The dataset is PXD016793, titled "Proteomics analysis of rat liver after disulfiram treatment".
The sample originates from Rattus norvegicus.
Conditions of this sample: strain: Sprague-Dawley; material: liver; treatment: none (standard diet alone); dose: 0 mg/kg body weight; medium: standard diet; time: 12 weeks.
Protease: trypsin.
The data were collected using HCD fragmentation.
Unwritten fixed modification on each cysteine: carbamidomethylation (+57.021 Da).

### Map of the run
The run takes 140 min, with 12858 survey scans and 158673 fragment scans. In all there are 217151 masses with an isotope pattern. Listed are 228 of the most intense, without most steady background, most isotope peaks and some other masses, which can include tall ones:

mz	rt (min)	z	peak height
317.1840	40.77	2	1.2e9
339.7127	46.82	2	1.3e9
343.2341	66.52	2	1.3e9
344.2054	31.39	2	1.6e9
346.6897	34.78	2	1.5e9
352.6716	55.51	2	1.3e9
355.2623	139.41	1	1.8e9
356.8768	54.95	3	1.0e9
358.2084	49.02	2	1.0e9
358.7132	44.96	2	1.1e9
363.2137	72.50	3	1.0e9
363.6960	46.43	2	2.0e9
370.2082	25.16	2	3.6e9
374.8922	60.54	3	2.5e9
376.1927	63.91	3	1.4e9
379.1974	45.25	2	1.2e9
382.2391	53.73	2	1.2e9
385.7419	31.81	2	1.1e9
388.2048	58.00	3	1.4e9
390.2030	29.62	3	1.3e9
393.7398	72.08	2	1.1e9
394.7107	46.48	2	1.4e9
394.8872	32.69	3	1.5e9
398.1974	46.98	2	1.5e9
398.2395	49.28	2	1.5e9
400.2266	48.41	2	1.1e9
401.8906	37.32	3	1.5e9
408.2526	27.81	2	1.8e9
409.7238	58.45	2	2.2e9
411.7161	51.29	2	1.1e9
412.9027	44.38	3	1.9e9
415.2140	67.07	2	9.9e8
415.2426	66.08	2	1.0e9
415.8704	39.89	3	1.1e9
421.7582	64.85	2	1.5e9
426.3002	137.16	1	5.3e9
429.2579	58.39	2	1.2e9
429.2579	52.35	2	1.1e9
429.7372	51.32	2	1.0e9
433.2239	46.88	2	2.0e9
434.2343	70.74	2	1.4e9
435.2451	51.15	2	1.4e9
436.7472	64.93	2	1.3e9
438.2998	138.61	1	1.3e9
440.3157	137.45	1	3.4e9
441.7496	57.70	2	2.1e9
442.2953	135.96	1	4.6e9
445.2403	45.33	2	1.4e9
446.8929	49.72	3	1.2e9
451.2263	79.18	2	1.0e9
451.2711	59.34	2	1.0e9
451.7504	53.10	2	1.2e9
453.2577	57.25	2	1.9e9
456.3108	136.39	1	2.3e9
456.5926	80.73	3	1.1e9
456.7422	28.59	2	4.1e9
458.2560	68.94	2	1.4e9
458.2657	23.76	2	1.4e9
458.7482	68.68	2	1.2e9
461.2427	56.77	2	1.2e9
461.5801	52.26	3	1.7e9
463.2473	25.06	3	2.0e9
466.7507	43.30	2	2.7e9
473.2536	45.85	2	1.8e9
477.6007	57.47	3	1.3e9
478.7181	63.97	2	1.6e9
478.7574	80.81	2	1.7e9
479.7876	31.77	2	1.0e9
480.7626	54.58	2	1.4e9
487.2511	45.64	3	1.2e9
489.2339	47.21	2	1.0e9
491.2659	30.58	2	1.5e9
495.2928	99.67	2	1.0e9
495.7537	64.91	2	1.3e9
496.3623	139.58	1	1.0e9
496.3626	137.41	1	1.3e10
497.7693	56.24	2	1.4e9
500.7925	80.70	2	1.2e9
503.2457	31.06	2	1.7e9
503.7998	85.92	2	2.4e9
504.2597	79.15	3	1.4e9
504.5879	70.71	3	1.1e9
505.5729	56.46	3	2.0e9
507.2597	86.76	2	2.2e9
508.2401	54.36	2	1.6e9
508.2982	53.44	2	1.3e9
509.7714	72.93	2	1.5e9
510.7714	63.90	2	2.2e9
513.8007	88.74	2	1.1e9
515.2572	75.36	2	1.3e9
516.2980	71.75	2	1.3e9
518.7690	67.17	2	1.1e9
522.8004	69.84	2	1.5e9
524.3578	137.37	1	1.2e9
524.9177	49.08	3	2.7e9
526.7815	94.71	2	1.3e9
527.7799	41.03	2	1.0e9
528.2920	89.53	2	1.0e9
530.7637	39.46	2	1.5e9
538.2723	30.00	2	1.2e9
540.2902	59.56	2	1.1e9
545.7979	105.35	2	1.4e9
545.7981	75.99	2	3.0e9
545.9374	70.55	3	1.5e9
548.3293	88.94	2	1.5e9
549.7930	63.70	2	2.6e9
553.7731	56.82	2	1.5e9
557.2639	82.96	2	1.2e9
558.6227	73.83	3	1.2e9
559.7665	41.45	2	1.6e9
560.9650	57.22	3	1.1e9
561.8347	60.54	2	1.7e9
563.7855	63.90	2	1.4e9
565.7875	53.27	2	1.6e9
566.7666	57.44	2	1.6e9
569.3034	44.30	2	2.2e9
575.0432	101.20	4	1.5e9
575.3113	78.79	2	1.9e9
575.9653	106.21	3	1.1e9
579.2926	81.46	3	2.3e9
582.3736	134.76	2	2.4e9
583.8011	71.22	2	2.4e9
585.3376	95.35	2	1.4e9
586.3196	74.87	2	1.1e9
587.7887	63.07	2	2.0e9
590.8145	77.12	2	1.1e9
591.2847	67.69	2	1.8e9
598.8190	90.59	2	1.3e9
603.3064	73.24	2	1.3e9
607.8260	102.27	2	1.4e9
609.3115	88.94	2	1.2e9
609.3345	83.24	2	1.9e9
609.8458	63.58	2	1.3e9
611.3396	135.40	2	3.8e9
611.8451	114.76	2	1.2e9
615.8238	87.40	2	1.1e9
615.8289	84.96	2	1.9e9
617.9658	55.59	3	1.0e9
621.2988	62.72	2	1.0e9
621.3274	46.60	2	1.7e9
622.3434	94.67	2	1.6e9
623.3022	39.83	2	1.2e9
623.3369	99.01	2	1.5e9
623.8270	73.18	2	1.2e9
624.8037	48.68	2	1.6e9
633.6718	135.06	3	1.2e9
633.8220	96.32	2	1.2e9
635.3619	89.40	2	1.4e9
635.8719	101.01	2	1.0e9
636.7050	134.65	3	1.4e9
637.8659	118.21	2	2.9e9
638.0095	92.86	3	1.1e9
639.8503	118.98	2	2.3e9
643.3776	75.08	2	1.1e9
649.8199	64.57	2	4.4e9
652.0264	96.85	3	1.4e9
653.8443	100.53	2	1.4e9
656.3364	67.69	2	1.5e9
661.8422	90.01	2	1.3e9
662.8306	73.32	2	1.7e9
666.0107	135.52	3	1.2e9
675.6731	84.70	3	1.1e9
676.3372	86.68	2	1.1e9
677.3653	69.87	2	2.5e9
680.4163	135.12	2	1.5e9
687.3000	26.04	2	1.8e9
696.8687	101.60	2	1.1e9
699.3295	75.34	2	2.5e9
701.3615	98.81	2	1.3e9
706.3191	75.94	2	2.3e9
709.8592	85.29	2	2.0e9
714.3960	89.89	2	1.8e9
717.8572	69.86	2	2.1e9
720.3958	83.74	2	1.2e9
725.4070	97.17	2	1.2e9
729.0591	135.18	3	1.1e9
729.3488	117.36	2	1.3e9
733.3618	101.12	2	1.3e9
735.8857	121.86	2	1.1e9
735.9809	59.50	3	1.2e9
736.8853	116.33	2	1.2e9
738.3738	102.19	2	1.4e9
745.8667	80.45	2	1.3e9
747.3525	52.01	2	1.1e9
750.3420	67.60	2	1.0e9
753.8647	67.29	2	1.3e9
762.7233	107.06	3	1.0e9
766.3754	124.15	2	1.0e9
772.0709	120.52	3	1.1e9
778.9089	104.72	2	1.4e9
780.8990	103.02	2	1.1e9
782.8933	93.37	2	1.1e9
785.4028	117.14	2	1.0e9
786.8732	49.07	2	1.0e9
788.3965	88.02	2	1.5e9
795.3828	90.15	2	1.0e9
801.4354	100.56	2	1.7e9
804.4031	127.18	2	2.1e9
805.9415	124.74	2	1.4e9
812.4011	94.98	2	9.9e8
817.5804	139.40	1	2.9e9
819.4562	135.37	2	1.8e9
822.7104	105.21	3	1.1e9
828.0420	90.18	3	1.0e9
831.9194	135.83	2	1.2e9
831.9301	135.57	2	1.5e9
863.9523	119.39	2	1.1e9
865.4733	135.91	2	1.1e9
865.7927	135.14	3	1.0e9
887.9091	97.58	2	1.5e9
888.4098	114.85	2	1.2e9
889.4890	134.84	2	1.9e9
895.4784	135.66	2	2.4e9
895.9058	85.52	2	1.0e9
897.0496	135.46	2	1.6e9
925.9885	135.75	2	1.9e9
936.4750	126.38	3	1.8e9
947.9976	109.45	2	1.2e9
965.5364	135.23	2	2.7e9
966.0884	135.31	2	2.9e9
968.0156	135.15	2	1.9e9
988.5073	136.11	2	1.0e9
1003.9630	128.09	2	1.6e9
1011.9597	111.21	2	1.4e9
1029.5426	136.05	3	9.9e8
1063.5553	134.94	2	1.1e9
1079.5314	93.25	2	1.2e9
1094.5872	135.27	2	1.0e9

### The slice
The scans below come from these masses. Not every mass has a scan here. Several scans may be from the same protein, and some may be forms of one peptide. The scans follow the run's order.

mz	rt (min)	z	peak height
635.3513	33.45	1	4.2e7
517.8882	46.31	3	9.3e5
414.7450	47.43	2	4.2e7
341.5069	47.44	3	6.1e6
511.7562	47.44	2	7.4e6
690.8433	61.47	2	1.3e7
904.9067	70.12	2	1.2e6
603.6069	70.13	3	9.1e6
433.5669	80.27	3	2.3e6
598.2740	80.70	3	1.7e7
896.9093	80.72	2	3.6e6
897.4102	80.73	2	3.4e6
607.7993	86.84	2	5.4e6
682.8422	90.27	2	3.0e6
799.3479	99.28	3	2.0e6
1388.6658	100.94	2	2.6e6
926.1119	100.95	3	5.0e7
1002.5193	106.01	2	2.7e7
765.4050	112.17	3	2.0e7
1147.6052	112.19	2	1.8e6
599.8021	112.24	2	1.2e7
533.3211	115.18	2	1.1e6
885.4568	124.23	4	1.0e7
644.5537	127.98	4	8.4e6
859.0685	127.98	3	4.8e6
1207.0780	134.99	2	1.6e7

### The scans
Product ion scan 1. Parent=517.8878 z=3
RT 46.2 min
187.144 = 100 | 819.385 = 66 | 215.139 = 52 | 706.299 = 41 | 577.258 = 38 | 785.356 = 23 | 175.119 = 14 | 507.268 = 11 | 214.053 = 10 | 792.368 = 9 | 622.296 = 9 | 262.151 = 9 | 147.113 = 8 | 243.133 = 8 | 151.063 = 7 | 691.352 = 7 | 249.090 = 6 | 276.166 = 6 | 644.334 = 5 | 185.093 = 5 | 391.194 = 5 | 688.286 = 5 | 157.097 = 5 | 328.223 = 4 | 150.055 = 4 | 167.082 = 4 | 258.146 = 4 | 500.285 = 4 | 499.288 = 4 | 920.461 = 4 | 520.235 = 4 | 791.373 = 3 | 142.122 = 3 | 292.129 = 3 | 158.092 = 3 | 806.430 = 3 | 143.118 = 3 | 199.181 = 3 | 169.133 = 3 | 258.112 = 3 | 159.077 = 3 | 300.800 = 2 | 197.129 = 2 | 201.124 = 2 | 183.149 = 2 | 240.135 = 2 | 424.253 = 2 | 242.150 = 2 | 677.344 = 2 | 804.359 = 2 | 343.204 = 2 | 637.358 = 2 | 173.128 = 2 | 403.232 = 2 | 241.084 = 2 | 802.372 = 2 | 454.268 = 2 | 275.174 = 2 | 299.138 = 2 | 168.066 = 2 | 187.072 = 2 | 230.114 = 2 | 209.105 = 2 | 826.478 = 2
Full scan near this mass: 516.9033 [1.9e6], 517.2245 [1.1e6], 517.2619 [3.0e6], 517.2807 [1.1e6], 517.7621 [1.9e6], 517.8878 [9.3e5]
First choice: GSNTCEVHFEN[+0.9840]TR
Confidence in the match: low, 45%
Peaks accounted for: 175.12 y1 | 276.17 y2 | 391.19 y3 | 520.24 y4 | 158.09 y1-NH3 | 804.36 y6

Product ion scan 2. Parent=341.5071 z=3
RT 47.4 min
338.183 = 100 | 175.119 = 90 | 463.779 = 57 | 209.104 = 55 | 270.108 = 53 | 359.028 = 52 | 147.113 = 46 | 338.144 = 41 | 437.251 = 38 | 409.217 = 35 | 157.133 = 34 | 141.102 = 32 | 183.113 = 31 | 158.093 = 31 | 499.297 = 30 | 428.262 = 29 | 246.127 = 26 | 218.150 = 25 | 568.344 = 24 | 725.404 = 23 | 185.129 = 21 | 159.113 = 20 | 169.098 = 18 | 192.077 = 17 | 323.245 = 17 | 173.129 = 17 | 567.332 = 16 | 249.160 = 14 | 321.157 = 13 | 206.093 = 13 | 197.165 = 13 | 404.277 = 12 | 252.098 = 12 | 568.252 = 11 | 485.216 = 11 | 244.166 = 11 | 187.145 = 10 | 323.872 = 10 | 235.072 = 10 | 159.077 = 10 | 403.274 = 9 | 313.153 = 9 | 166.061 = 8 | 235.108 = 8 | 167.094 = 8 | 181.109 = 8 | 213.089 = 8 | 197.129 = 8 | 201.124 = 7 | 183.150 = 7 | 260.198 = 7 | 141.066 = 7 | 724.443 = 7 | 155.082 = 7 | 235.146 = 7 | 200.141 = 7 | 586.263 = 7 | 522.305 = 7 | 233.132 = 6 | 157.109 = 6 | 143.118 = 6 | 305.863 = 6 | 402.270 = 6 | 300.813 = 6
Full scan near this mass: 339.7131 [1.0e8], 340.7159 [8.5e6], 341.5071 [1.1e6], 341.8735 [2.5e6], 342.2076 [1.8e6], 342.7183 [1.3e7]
First choice: AHEFTVYR
Confidence in the match: high, 99%
Peaks accounted for: 338.18 y2 | 175.12 y1 | 209.10 b2 | 338.14 b3 | 437.25 y3 | 158.09 y1-NH3 | 321.16 y2-NH3 | 568.25 b5-H2O | 485.22 b4 | 181.11 a2 | 586.26 b5 | 157.11 y1-H2O

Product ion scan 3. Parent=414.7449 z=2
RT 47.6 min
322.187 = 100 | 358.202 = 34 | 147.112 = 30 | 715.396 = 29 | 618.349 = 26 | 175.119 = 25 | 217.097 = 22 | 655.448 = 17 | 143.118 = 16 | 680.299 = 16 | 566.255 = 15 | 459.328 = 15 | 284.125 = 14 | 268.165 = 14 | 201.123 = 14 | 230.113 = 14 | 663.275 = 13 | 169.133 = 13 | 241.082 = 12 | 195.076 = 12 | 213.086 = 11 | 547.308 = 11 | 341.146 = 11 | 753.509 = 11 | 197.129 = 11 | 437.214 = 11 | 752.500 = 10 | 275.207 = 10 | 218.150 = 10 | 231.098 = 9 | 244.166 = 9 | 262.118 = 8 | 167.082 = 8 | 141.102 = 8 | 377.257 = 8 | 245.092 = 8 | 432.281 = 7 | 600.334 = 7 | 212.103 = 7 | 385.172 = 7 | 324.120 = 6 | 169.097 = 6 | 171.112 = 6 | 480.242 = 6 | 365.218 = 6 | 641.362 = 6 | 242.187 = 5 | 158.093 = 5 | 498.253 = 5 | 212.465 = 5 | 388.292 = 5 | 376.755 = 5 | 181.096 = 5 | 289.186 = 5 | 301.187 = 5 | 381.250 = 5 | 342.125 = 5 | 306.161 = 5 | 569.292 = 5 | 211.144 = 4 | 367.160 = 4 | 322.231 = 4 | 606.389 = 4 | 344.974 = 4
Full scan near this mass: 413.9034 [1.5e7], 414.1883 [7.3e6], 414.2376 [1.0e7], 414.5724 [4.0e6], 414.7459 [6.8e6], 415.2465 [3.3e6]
First choice: IPADTLAK
Confidence in the match: high, 99%
Peaks accounted for: 358.20 y7++ | 147.11 y1 | 715.40 y7 | 618.35 y6 | 284.13 int(PAD) | 201.12 y2-NH3 | 547.31 y5 | 218.15 y2 | 432.28 y4 | 600.33 y6-H2O | 385.17 int(PADT) | 480.24 b5-H2O | 498.25 b5 | 569.29 int(PADTLA) | 211.14 b2
Probably co-isolated: EETQPPVALKK, 3+, precursor 413.90. Ions: 275.21 y2 | 388.29 y3 | 459.33 y4 | 655.45 y6 | 752.50 y7

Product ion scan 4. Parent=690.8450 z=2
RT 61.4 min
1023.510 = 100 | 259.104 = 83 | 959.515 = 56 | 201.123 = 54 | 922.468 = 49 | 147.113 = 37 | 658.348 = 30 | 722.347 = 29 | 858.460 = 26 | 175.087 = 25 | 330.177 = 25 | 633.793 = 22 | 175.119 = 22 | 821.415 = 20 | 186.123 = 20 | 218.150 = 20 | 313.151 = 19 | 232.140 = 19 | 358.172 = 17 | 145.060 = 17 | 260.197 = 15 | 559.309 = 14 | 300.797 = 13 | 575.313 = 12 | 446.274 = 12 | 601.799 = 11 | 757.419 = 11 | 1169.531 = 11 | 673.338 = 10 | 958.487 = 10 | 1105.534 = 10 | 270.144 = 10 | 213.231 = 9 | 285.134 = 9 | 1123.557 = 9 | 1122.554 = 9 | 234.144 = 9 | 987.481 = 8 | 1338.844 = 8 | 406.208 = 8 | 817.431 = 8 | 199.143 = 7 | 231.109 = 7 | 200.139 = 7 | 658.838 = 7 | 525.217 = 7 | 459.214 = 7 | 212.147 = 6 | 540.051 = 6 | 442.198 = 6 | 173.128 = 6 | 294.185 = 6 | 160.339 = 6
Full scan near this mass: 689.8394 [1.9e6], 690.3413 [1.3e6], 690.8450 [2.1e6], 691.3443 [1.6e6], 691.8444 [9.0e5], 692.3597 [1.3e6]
First choice: SGNVTTVM[+15.9949]ETIGR
Confidence in the match: high, 99%
Peaks accounted for: 1023.51 y9 | 259.10 b3 | 959.52 y9-CH4SO | 201.12 int(VT) | 922.47 y8 | 658.35 y6-CH4SO | 722.35 y6 | 330.18 a4 | 175.12 y1 | 821.42 y7 | 232.14 y2 | 358.17 b4 | 145.06 b2 | 575.31 y5 | 446.27 y4 | 757.42 y7-CH4SO | 231.11 a3 | 658.84 p-CH4SO++ | 459.21 b5 | 442.20 b5-NH3 | 173.13 int(VT-CO)

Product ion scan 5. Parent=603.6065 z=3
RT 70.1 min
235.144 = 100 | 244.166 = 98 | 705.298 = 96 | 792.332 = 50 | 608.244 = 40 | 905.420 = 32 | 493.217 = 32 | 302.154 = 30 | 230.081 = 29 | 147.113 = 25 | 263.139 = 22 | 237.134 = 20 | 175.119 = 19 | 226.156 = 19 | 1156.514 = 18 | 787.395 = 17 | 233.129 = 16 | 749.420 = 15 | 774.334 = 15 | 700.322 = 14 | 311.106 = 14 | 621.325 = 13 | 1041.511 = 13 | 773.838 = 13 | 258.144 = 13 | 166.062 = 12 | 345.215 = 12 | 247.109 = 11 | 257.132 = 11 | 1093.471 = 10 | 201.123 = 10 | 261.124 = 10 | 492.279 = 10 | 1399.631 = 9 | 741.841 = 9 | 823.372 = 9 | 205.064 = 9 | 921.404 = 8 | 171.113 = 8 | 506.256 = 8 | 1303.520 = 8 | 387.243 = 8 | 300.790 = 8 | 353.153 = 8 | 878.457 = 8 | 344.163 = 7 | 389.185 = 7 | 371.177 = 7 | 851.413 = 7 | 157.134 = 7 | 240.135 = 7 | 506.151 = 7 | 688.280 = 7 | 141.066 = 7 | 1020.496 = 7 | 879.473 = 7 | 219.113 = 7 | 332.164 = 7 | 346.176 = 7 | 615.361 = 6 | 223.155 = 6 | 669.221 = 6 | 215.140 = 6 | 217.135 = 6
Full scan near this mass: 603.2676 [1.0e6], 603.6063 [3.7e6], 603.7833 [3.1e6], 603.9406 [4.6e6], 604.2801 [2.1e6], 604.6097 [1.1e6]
First choice: VYM[+15.9949]GGEDYEKEFTPK
Confidence in the match: high, 99%
Peaks accounted for: 235.14 a2 | 244.17 y2 | 147.11 y1 | 263.14 b2 | 226.16 y2-H2O | 749.42 y6 | 774.33 y13++ 13C | 700.32 y12++ | 621.33 y5 | 1041.51 y8 | 773.84 y13++ | 345.22 y3 | 492.28 y4 | 1399.63 y12 | 741.84 y13-CH4SO++ | 878.46 y7 | 346.18 b3-CH4SO

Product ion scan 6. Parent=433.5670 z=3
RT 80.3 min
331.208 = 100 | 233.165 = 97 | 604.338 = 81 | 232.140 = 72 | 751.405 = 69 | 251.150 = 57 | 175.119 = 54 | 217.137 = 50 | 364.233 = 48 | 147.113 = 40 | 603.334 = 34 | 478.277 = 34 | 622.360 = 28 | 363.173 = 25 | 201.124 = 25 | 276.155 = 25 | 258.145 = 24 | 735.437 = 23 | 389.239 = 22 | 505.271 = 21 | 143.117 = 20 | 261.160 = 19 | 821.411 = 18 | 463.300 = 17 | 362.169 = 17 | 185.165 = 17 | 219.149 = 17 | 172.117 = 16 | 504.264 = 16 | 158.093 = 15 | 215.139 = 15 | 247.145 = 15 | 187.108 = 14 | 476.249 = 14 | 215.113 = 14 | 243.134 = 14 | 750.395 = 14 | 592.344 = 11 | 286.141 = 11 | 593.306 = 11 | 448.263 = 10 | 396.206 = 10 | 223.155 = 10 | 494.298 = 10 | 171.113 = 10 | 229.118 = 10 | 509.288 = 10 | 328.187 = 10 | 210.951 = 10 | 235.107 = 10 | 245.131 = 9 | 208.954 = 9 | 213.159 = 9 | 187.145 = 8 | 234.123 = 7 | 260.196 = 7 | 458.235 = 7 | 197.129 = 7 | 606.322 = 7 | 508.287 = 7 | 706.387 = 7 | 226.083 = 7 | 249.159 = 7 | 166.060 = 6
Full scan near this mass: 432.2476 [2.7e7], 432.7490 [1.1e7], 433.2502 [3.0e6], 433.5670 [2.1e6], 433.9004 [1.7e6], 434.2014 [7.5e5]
First choice: LHLVENDFVGR
Confidence in the match: high, 99%
Peaks accounted for: 331.21 y3 | 232.14 y2 | 251.15 b2 | 175.12 y1 | 364.23 b3 | 478.28 y4 | 821.41 b7 | 463.30 b4 | 362.17 int(DFV) | 158.09 y1-NH3 | 215.11 y2-NH3 | 592.34 b5 | 593.31 y5 | 223.16 a2 | 706.39 b6

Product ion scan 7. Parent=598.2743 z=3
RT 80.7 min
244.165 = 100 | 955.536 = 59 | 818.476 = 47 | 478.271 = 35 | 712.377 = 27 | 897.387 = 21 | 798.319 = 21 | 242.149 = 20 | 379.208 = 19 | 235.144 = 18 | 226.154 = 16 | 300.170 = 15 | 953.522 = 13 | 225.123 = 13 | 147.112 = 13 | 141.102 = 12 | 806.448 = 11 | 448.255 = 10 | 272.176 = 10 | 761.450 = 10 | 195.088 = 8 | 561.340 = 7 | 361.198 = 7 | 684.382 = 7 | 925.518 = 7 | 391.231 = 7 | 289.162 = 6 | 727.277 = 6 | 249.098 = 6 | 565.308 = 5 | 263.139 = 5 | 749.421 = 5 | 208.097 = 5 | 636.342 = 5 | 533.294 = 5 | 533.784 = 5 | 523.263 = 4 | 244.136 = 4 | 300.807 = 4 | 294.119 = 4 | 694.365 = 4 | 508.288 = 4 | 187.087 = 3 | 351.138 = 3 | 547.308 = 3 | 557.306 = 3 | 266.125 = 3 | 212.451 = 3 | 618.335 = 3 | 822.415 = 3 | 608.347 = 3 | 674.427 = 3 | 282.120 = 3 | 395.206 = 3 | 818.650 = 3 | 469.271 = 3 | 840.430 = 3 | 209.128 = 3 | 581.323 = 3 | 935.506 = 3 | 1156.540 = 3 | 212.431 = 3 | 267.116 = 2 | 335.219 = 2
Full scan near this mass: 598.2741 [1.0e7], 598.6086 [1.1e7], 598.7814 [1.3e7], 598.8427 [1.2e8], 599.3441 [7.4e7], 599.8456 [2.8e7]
Compared with scan 5, the neutral mass is about 16.00 Da lighter. Recurring here: scan 5's b2, y1, y2 and y6.
First choice: VYMGGEDYEKEFTPK
Confidence in the match: fairly high, 90%
Peaks accounted for: 244.17 y2 | 235.14 a2 | 226.15 y2-H2O | 147.11 y1 | 263.14 b2 | 749.42 y6
Probably co-isolated: LQHGSILGFPK, 2+, precursor 598.84. Ions: 242.15 b2 | 379.21 b3 | 391.23 y3 | 448.26 y4 | 523.26 b5 | 561.34 y5 | 636.34 b6 | 674.43 y6 | 761.45 y7 | 806.45 b8 | 818.48 y8 | 953.52 b9 | 955.54 y9

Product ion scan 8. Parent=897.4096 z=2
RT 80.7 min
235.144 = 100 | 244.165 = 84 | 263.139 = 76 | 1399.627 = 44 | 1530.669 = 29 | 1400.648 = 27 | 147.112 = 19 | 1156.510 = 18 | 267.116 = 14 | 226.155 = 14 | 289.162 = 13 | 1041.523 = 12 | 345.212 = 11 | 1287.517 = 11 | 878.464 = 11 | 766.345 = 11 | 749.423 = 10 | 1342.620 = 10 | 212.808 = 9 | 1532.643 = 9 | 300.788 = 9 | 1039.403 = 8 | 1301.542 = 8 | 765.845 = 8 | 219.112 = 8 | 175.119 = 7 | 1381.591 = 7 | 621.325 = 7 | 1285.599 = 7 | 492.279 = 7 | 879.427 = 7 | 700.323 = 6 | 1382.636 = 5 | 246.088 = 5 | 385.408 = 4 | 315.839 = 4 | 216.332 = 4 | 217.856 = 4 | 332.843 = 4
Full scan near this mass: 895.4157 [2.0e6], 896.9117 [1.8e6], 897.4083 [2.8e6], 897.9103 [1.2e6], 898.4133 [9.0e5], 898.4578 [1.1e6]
First choice: VYMGGEDYEKEFTPK at M+1
Confidence in the match: high, 99%
Peaks accounted for: 235.14 a2 | 244.17 y2 | 263.14 b2 | 1399.63 y12 | 1530.67 y13 | 147.11 y1 | 226.16 y2-H2O | 1041.52 y8 | 345.21 y3 | 878.46 y7 | 766.35 y13++ 13C | 749.42 y6 | 1342.62 y11 | 1532.64 b13-NH3 | 1301.54 b11 | 765.85 y13++ | 621.33 y5 | 1285.60 y10 | 492.28 y4 | 700.32 y12++ | 1382.64 y12-NH3

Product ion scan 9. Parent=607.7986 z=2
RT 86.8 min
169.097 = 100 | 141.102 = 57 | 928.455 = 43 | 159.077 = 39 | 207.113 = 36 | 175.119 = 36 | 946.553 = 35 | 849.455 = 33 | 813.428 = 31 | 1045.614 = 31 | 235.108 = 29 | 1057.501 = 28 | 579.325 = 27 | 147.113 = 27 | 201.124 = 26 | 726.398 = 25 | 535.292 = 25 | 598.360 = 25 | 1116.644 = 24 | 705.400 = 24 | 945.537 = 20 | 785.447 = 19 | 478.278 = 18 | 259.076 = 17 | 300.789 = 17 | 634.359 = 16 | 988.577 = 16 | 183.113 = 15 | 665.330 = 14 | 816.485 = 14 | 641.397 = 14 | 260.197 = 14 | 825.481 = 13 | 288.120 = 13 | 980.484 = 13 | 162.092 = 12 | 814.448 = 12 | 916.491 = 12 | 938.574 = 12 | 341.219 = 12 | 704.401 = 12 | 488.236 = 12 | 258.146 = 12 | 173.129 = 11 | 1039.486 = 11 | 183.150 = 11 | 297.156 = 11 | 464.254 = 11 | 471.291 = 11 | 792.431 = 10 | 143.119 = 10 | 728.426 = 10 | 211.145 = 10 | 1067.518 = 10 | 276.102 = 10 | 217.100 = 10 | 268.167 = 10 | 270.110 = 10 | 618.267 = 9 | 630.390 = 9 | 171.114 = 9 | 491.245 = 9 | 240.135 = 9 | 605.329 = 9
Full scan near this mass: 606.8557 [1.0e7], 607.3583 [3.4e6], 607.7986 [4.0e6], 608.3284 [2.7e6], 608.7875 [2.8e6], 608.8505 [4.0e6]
First choice: FSMGSAVAGM[+15.9949]LK
Confidence in the match: high, 99%
Peaks accounted for: 207.11 a2 | 849.46 y9 | 235.11 b2 | 147.11 y1 | 535.29 y5 | 705.40 y7 | 634.36 y6 | 641.40 y7-CH4SO | 260.20 y2 | 980.48 y10 | 916.49 y10-CH4SO | 258.15 int(SAV) | 464.25 y4 | 471.29 y5-CH4SO | 792.43 y8 | 728.43 y8-CH4SO | 1067.52 y11 | 276.10 int(SMG) | 217.10 b2-H2O | 240.14 int(SAV-H2O)

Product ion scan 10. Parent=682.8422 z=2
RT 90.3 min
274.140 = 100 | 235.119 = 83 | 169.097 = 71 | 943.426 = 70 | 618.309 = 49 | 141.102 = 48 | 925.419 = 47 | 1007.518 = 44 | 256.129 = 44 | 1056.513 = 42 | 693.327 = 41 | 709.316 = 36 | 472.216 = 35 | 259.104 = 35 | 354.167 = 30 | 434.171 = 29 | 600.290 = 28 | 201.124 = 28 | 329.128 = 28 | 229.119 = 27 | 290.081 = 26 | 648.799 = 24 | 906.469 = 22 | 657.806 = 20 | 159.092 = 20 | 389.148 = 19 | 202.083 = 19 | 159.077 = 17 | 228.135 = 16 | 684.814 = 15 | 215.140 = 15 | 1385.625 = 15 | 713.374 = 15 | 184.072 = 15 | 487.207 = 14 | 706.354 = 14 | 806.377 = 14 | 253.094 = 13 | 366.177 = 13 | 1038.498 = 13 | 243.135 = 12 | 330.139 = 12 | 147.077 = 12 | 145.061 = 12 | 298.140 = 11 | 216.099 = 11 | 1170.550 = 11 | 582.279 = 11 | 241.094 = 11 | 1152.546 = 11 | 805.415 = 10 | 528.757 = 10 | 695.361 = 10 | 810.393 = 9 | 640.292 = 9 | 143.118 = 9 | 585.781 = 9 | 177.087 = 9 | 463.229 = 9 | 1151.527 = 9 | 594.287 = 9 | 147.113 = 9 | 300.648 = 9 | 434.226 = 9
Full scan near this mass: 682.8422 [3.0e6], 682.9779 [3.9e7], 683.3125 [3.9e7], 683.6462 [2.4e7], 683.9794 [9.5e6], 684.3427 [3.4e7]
Against scan 4, the neutral mass is about 16.01 Da lighter. Shared peaks include scan 4's b2 and b3. Shifted by that mass: scan 4's y6 to 706.35, y7 to 805.42, y8 to 906.47, y9 to 1007.52.
First choice: SGNVTTVMETIGR
Confidence in the match: fairly high, 90%
Peaks accounted for: 1007.52 y9 | 259.10 b3 | 906.47 y8 | 706.35 y6 | 145.06 b2 | 241.09 b3-H2O | 805.42 y7
Probably co-isolated: HPHDIIDDINSGAVECPAS, 3+, precursor 682.98. Ions: 177.09 y2 | 235.12 b2 | 274.14 y3 | 434.17 y4 | 487.21 b4 | 600.29 b5 | 713.37 b6 | 943.43 b8 | 1056.51 b9 | 1170.55 b10

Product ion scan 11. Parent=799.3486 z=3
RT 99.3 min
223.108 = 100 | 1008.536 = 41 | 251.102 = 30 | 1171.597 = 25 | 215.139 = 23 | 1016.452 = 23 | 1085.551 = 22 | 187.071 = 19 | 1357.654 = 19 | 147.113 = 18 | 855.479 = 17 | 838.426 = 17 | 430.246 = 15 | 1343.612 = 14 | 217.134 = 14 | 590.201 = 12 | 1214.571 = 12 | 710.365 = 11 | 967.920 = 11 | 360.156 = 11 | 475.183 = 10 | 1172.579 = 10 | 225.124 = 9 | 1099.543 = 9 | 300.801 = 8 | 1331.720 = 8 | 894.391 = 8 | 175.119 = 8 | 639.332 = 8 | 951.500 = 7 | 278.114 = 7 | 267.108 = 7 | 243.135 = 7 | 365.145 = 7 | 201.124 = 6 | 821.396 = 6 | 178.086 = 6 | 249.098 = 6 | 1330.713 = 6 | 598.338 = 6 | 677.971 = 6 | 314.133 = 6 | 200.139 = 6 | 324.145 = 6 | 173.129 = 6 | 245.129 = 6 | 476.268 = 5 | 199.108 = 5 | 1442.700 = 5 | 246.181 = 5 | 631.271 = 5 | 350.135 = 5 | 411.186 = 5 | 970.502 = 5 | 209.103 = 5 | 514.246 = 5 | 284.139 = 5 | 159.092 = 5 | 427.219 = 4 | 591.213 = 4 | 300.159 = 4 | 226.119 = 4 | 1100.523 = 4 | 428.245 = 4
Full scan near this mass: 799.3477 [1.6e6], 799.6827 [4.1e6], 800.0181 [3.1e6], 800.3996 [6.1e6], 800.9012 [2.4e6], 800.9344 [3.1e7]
First choice: SYNPFDDDVEDEDTRPAPWK
Confidence in the match: high, 99%
Peaks accounted for: 223.11 a2 | 251.10 b2 | 1016.45 y17++ | 147.11 y1 | 855.48 y7 | 430.25 y3 | 1343.61 y11 | 1214.57 y10 | 967.92 y16++ | 360.16 int(PFD) | 475.18 int(PFDD) | 1099.54 y9 | 894.39 y15++ | 365.15 b3 | 598.34 y5 | 677.97 y17+++ | 1442.70 y12 | 970.50 y8 | 159.09 W immonium | 428.25 y7++

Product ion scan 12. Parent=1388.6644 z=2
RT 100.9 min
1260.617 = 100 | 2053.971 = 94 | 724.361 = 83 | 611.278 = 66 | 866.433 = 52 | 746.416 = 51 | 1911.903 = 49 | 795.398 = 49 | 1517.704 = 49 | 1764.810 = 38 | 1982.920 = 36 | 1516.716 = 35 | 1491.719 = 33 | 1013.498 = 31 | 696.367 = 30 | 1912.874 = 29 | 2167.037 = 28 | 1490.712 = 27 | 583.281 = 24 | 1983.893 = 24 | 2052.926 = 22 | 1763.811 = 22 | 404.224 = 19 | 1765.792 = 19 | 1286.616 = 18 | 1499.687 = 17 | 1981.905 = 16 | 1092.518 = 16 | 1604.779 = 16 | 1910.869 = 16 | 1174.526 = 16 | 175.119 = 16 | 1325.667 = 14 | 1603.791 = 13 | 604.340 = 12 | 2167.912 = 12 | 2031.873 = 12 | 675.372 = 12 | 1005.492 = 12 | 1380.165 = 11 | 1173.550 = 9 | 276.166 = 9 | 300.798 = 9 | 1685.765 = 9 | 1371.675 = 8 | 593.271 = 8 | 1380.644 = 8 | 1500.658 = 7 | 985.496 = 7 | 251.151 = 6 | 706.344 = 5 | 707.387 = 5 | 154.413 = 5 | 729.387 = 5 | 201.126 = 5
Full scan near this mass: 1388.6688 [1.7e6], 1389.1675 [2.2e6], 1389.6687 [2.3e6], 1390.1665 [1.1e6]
First choice: LSSGEHIAAFCLTEPASGSDAASIQTR
Confidence in the match: high, 99%
Peaks accounted for: 1260.62 y13 | 724.36 b7 | 611.28 b6 | 866.43 b9 | 746.42 y7 | 795.40 b8 | 1764.81 y17 13C | 1982.92 y19 13C | 1516.72 b14 | 1491.72 y15 13C | 1013.50 b10 | 696.37 a7 | 1490.71 y15 | 583.28 a6 | 2052.93 y20 | 1763.81 y17 | 404.22 y3 | 1286.62 b12 | 1981.91 y19 | 1092.52 y11 | 1910.87 y18 | 175.12 y1 | 1603.79 y16 | 604.34 y5 | 675.37 y6 | 1005.49 y10 | 1380.17 p-NH3++ | 1173.55 b11 | 276.17 y2 | 1371.68 y14-H2O | 593.27 b6-H2O | 251.15 int(HI) | 706.34 b7-H2O | 729.39 y7-NH3 | 201.13 b2

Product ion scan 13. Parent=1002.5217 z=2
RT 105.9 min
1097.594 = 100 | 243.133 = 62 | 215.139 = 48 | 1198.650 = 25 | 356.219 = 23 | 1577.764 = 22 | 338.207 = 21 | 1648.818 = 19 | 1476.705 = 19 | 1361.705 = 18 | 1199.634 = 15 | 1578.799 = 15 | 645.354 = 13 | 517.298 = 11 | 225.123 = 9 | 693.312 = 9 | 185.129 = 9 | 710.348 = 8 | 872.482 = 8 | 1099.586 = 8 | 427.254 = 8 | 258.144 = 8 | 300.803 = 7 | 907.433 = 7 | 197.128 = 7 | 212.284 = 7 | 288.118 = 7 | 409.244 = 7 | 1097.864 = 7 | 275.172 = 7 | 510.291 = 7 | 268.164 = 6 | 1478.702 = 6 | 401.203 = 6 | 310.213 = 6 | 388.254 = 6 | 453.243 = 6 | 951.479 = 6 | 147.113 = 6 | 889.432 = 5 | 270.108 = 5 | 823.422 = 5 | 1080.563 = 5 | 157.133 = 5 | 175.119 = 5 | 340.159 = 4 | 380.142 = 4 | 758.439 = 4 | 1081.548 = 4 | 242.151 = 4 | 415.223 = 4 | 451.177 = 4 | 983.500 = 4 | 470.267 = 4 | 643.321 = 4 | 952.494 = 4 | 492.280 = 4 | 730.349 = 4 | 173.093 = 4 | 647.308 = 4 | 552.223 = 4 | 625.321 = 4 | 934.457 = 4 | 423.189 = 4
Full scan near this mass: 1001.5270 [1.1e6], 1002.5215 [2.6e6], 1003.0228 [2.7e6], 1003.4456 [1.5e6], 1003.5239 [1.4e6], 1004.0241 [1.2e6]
First choice: EIIATDYTPQNLQELQK
Confidence in the match: high, 99%
Peaks accounted for: 1097.59 y9 | 243.13 b2 | 215.14 a2 | 1198.65 y10 | 356.22 b3 | 1577.76 y13 | 338.21 b3-H2O | 1648.82 y14 | 1361.71 y11 | 645.35 y5 | 517.30 y4 | 225.12 b2-H2O | 185.13 int(IA) | 710.35 int(PQNLQE) | 872.48 y7 | 427.25 b4 | 258.14 y2-NH3 | 907.43 b8 | 288.12 int(ATD) | 409.24 b4-H2O | 275.17 y2 | 510.29 b5-H2O | 401.20 int(IATD) | 388.25 y3 | 453.24 int(PQNL) | 147.11 y1 | 889.43 b8-H2O | 270.11 int(ATD-H2O) | 1080.56 y9-NH3 | 157.13 int(IA-CO) | 340.16 int(PQN) | 380.14 int(TDY) | 758.44 y6 | 242.15 int(LQ) | 643.32 b6 | 730.35 y12-NH3++ | 173.09 int(AT) | 625.32 b6-H2O

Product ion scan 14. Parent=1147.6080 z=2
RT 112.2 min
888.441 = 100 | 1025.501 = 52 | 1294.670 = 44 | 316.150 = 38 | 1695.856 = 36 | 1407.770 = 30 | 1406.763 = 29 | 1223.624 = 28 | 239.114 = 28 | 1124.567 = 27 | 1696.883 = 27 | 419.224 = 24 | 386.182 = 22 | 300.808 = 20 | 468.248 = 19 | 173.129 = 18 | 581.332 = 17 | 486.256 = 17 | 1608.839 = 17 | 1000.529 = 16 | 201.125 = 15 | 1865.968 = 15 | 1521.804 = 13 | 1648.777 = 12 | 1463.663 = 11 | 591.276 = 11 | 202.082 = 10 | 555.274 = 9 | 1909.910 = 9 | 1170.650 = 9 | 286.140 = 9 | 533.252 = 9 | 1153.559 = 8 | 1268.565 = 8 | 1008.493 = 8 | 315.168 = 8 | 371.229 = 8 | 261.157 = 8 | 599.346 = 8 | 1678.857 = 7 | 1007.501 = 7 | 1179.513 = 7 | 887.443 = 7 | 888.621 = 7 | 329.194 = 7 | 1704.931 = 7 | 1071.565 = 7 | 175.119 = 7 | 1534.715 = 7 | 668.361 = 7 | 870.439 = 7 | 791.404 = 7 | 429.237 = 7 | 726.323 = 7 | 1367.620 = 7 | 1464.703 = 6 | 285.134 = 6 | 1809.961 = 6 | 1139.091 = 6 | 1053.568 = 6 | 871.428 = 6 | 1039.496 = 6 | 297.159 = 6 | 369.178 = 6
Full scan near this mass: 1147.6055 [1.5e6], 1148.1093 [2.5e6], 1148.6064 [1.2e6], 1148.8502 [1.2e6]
First choice: TVDLGLSSNIAVVHPSLGDSANK
Confidence in the match: high, 99%
Peaks accounted for: 888.44 y9 | 1025.50 y10 | 1294.67 y13 | 316.15 b3 | 1695.86 y17 | 1407.77 y14 | 1406.76 b14 | 1223.62 y12 | 1124.57 y11 | 419.22 y4 | 468.25 b5-H2O | 173.13 a2 | 581.33 b6-H2O | 486.26 b5 | 1608.84 y16 | 1000.53 b10 | 201.13 b2 | 1865.97 y19 | 1521.80 y15 | 591.28 y6 | 202.08 int(SN) | 1170.65 b12 | 286.14 int(DLG) | 1008.49 y10-NH3 | 315.17 y3-NH3 | 371.23 int(LGLS) | 261.16 y2 | 599.35 b6 | 1678.86 y17-NH3 | 1007.50 y10-H2O | 887.44 b9 | 1071.57 b11 | 668.36 b7-H2O | 870.44 y9-H2O | 791.40 y8 | 429.24 b4 | 1139.09 p-NH3++ | 1053.57 b11-H2O | 871.43 y9-NH3

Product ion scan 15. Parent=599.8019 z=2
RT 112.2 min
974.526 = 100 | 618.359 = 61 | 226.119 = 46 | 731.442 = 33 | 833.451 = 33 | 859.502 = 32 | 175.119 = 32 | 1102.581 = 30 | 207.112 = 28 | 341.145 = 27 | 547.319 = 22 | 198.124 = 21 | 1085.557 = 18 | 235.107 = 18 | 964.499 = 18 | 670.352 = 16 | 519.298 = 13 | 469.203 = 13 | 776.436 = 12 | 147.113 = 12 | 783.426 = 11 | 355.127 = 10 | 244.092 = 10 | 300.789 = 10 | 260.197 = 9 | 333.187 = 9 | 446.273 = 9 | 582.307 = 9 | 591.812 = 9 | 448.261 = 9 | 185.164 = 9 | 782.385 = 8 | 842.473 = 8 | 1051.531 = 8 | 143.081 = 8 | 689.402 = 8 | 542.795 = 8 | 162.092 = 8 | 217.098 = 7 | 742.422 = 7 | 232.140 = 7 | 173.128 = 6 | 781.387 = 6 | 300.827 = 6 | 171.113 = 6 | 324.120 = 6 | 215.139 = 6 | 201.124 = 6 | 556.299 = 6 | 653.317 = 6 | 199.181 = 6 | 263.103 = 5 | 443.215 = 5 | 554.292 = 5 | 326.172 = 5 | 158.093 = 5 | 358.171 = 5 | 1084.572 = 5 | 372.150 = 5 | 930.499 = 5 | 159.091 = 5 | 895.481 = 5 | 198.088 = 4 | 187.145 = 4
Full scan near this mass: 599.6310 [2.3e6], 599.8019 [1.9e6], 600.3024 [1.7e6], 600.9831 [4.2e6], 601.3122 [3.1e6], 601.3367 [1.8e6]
Compared with scan 9, this peptide measures about 15.99 Da lighter. The peaks in common include that scan's b2, y1 and y2. Shifted by that mass: scan 9's y4 to 448.26, y5 to 519.30, y6 to 618.36, y7 to 689.40, y8 to 776.44.
First choice: FSMGSAVAGMLK
Confidence in the match: high, 99%
Peaks accounted for: 618.36 y6 | 833.45 y9 | 207.11 a2 | 235.11 b2 | 964.50 y10 | 519.30 y5 | 776.44 y8 | 147.11 y1 | 260.20 y2 | 448.26 y4 | 1051.53 y11 | 689.40 y7 | 217.10 b2-H2O

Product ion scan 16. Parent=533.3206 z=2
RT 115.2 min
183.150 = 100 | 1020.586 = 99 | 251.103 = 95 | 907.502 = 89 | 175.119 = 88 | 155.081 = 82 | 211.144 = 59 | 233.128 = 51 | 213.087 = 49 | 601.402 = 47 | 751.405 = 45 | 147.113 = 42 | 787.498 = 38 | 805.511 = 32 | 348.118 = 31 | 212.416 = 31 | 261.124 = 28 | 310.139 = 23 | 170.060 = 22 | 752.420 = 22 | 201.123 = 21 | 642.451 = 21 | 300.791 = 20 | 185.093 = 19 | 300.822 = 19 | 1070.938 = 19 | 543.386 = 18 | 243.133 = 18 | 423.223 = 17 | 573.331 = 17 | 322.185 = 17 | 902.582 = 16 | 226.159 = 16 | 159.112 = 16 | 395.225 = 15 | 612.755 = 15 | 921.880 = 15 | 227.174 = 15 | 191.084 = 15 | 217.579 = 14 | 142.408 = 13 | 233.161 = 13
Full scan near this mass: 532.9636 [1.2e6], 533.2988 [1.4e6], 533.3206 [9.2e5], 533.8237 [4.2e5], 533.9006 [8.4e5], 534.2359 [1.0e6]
First choice: YPYVAVLLK
Confidence in the match: fairly high, 90%
Peaks accounted for: 233.13 a2 | 147.11 y1 | 805.51 y7 | 261.12 b2 | 642.45 y6 | 543.39 y5 | 902.58 y8

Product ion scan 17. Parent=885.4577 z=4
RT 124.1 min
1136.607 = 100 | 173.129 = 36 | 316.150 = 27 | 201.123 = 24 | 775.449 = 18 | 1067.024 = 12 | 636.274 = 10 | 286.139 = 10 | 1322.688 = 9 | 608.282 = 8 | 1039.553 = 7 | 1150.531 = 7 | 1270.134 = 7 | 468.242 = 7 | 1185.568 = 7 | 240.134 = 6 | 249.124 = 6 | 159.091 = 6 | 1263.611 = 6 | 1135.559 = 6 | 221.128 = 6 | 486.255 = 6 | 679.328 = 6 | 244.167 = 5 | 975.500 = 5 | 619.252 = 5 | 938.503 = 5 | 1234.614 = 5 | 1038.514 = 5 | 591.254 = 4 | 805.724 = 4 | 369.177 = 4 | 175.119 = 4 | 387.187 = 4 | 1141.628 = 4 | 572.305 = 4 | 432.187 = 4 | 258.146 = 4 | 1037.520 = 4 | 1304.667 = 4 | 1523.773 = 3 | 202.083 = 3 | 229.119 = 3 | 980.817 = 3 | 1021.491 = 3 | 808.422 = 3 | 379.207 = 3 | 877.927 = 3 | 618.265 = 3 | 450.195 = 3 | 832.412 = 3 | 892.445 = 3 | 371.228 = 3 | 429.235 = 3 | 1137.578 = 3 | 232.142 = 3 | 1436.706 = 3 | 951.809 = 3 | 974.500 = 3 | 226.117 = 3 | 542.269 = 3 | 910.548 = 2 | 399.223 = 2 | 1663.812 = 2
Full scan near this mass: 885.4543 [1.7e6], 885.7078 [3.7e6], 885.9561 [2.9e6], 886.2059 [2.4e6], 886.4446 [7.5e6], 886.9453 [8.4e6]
Against scan 14, the neutral mass is about 1244.60 Da heavier. The peaks in common include that scan's b2, b3, b4 and b5. Shifted by that mass: that scan's y4 to 1663.81 (y14 here).
First choice: TVDLGLSSNIAVVHPSLGDSANKLEENVHYFGR
Confidence in the match: high, 99%
Peaks accounted for: 173.13 a2 | 316.15 b3 | 201.12 b2 | 1067.02 y19++ | 286.14 int(DLG) | 1150.53 y9 | 1270.13 y23++ | 468.24 b5-H2O | 240.13 int(GLS-H2O) | 1263.61 y10 | 1135.56 y20++ | 486.26 b5 | 679.33 y5 | 938.50 b19++ | 1234.61 y22++ | 175.12 y1 | 258.15 int(GLS) | 1037.52 y29+++ | 980.82 y27+++ | 1021.49 y8 | 379.21 y3 | 832.41 y14++ | 892.45 y7 | 371.23 int(KLE) | 429.24 b4 | 232.14 y2 | 951.81 y26+++ | 542.27 y4 | 399.22 int(DLGL) | 1663.81 y14
Probably co-isolated: TFSNWPTYPQLYVR, 2+, precursor 886.44. Ions: 249.12 b2 | 450.20 b4 | 636.27 b5 | 775.45 y6 | 1039.55 y8 | 1136.61 y9 | 1322.69 y10 | 1523.77 y12

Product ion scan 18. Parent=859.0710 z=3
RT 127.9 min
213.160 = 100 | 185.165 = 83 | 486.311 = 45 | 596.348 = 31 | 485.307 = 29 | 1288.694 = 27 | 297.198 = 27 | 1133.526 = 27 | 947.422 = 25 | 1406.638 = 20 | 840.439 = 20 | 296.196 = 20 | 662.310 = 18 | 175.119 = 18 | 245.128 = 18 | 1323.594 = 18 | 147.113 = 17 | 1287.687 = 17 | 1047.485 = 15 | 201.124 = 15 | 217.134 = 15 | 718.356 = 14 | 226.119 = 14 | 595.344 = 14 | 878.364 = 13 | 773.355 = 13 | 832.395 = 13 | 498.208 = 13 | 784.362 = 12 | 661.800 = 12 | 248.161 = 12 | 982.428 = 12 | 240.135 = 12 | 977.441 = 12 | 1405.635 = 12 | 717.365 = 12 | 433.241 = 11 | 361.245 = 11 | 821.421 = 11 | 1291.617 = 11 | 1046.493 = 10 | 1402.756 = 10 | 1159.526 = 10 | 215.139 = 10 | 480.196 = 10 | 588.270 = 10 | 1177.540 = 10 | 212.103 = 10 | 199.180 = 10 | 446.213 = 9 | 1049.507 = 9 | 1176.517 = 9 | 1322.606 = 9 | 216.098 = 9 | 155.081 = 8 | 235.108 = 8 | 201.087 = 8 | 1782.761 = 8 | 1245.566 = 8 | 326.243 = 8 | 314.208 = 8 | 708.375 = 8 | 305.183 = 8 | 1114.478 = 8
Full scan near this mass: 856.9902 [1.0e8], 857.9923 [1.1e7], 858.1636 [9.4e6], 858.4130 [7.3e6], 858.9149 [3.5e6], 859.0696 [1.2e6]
First choice: KEPGAYDWSSIVQHVCELEGDR
Confidence in the match: fairly high, 90%
Peaks accounted for: 947.42 b8 | 662.31 y11-H2O++ | 175.12 y1 | 1323.59 y11-H2O | 878.36 y7 | 773.36 y20+++ | 240.14 b2-H2O | 977.44 y8 | 1159.53 y20++ | 1114.48 y9
Probably co-isolated: LVLPGGIDTHTHMQFPFMGSQSVDDFHQGTK, 4+, precursor 857.66. Ions: 147.11 y1 | 213.16 b2 | 248.16 y2 | 305.18 y3 | 326.24 b3 | 433.24 y4 | 717.37 y6 | 832.40 y7 | 1046.49 y9 | 1133.53 y10 | 1405.64 y13

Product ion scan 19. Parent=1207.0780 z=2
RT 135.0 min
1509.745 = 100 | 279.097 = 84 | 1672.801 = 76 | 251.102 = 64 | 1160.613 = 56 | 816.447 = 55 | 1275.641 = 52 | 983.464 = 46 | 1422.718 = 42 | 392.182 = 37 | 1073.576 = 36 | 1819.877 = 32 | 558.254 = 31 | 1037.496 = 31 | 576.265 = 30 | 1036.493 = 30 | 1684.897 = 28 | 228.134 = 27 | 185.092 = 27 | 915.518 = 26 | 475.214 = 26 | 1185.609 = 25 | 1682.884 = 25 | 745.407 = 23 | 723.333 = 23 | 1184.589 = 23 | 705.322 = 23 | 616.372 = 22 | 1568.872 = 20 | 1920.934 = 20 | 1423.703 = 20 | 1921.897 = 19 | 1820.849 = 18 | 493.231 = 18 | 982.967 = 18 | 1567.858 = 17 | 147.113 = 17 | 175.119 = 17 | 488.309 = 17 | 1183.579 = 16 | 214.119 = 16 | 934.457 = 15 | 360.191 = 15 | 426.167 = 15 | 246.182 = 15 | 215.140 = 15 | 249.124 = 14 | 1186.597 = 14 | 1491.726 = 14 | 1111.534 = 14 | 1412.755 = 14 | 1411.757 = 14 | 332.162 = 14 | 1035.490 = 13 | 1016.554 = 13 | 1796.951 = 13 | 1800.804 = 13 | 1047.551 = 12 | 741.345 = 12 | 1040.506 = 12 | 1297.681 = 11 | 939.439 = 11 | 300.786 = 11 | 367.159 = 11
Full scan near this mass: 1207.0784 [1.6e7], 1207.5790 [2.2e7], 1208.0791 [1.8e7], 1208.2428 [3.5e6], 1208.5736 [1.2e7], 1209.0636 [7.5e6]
First choice: DYLTTFYSFDSGTVAEQEIVK
Confidence in the match: high, 99%
Peaks accounted for: 1509.75 y14 | 279.10 b2 | 1672.80 y15 | 251.10 a2 | 1160.61 y11 | 816.45 y7 | 1275.64 y12 | 1422.72 y13 | 392.18 b3 | 1073.58 y10 | 1819.88 y16 | 576.27 b5-H2O | 915.52 y8 | 475.21 b4-H2O | 745.41 y6 | 723.33 b6-H2O | 616.37 y5 | 1920.93 y17 | 493.23 b4 | 147.11 y1 | 488.31 y4 | 246.18 y2 | 215.14 int(LT) | 249.12 int(TF) | 1491.73 y14-H2O | 1016.55 y9 | 741.35 b6

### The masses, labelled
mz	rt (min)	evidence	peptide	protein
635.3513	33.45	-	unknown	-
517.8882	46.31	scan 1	GSNTCEVHFEN[+0.9840]TR (only a guess)	Acad9, if the peptide is right
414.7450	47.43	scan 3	IPADTLAK	Acad9
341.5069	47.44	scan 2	AHEFTVYR	Ncln
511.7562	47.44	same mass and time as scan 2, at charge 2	AHEFTVYR	Ncln
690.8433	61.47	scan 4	SGNVTTVM[+15.9949]ETIGR	Acad9
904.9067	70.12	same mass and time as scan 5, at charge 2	VYM[+15.9949]GGEDYEKEFTPK	Inmt
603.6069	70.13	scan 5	VYM[+15.9949]GGEDYEKEFTPK	Inmt
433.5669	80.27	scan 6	LHLVENDFVGR	Pkp2
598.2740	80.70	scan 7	VYMGGEDYEKEFTPK	Inmt
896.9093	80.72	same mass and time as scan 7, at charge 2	VYMGGEDYEKEFTPK	Inmt
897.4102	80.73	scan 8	VYMGGEDYEKEFTPK at M+1	Inmt
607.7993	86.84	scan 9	FSMGSAVAGM[+15.9949]LK	Acad9
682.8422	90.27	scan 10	SGNVTTVMETIGR	Acad9
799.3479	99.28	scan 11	SYNPFDDDVEDEDTRPAPWK	Snap29
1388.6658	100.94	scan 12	LSSGEHIAAFCLTEPASGSDAASIQTR	Acad9
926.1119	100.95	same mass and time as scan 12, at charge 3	LSSGEHIAAFCLTEPASGSDAASIQTR	Acad9
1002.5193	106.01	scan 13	EIIATDYTPQNLQELQK	Inmt
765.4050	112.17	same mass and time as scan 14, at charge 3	TVDLGLSSNIAVVHPSLGDSANK	Acad9
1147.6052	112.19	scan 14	TVDLGLSSNIAVVHPSLGDSANK	Acad9
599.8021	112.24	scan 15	FSMGSAVAGMLK	Acad9
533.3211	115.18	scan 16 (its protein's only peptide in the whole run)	YPYVAVLLK	Commd6 (rests on one peptide)
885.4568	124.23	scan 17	TVDLGLSSNIAVVHPSLGDSANKLEENVHYFGR	Acad9
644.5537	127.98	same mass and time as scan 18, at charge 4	KEPGAYDWSSIVQHVCELEGDR	Inmt
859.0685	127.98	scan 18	KEPGAYDWSSIVQHVCELEGDR	Inmt
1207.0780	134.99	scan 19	DYLTTFYSFDSGTVAEQEIVK	Inmt

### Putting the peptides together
- Scans 3, 4, 9, 10, 12, 14, 15 and 17: 6 peptides of Complex I assembly factor ACAD9, mitochondrial (Acad9, B1WC61). These scans cover residues 97-104, 173-199, 309-320, 461-473 and 482-514 of its 625 residues. Scan 1 may belong here too.
- Scans 5, 7, 8, 13, 18 and 19: 4 peptides of Similar to indolethylamine N-methyltransferase, isoform CRA_a (Inmt, A6K0X3). These scans cover residues 5-40, 81-97 and 101-122 of its 264 residues.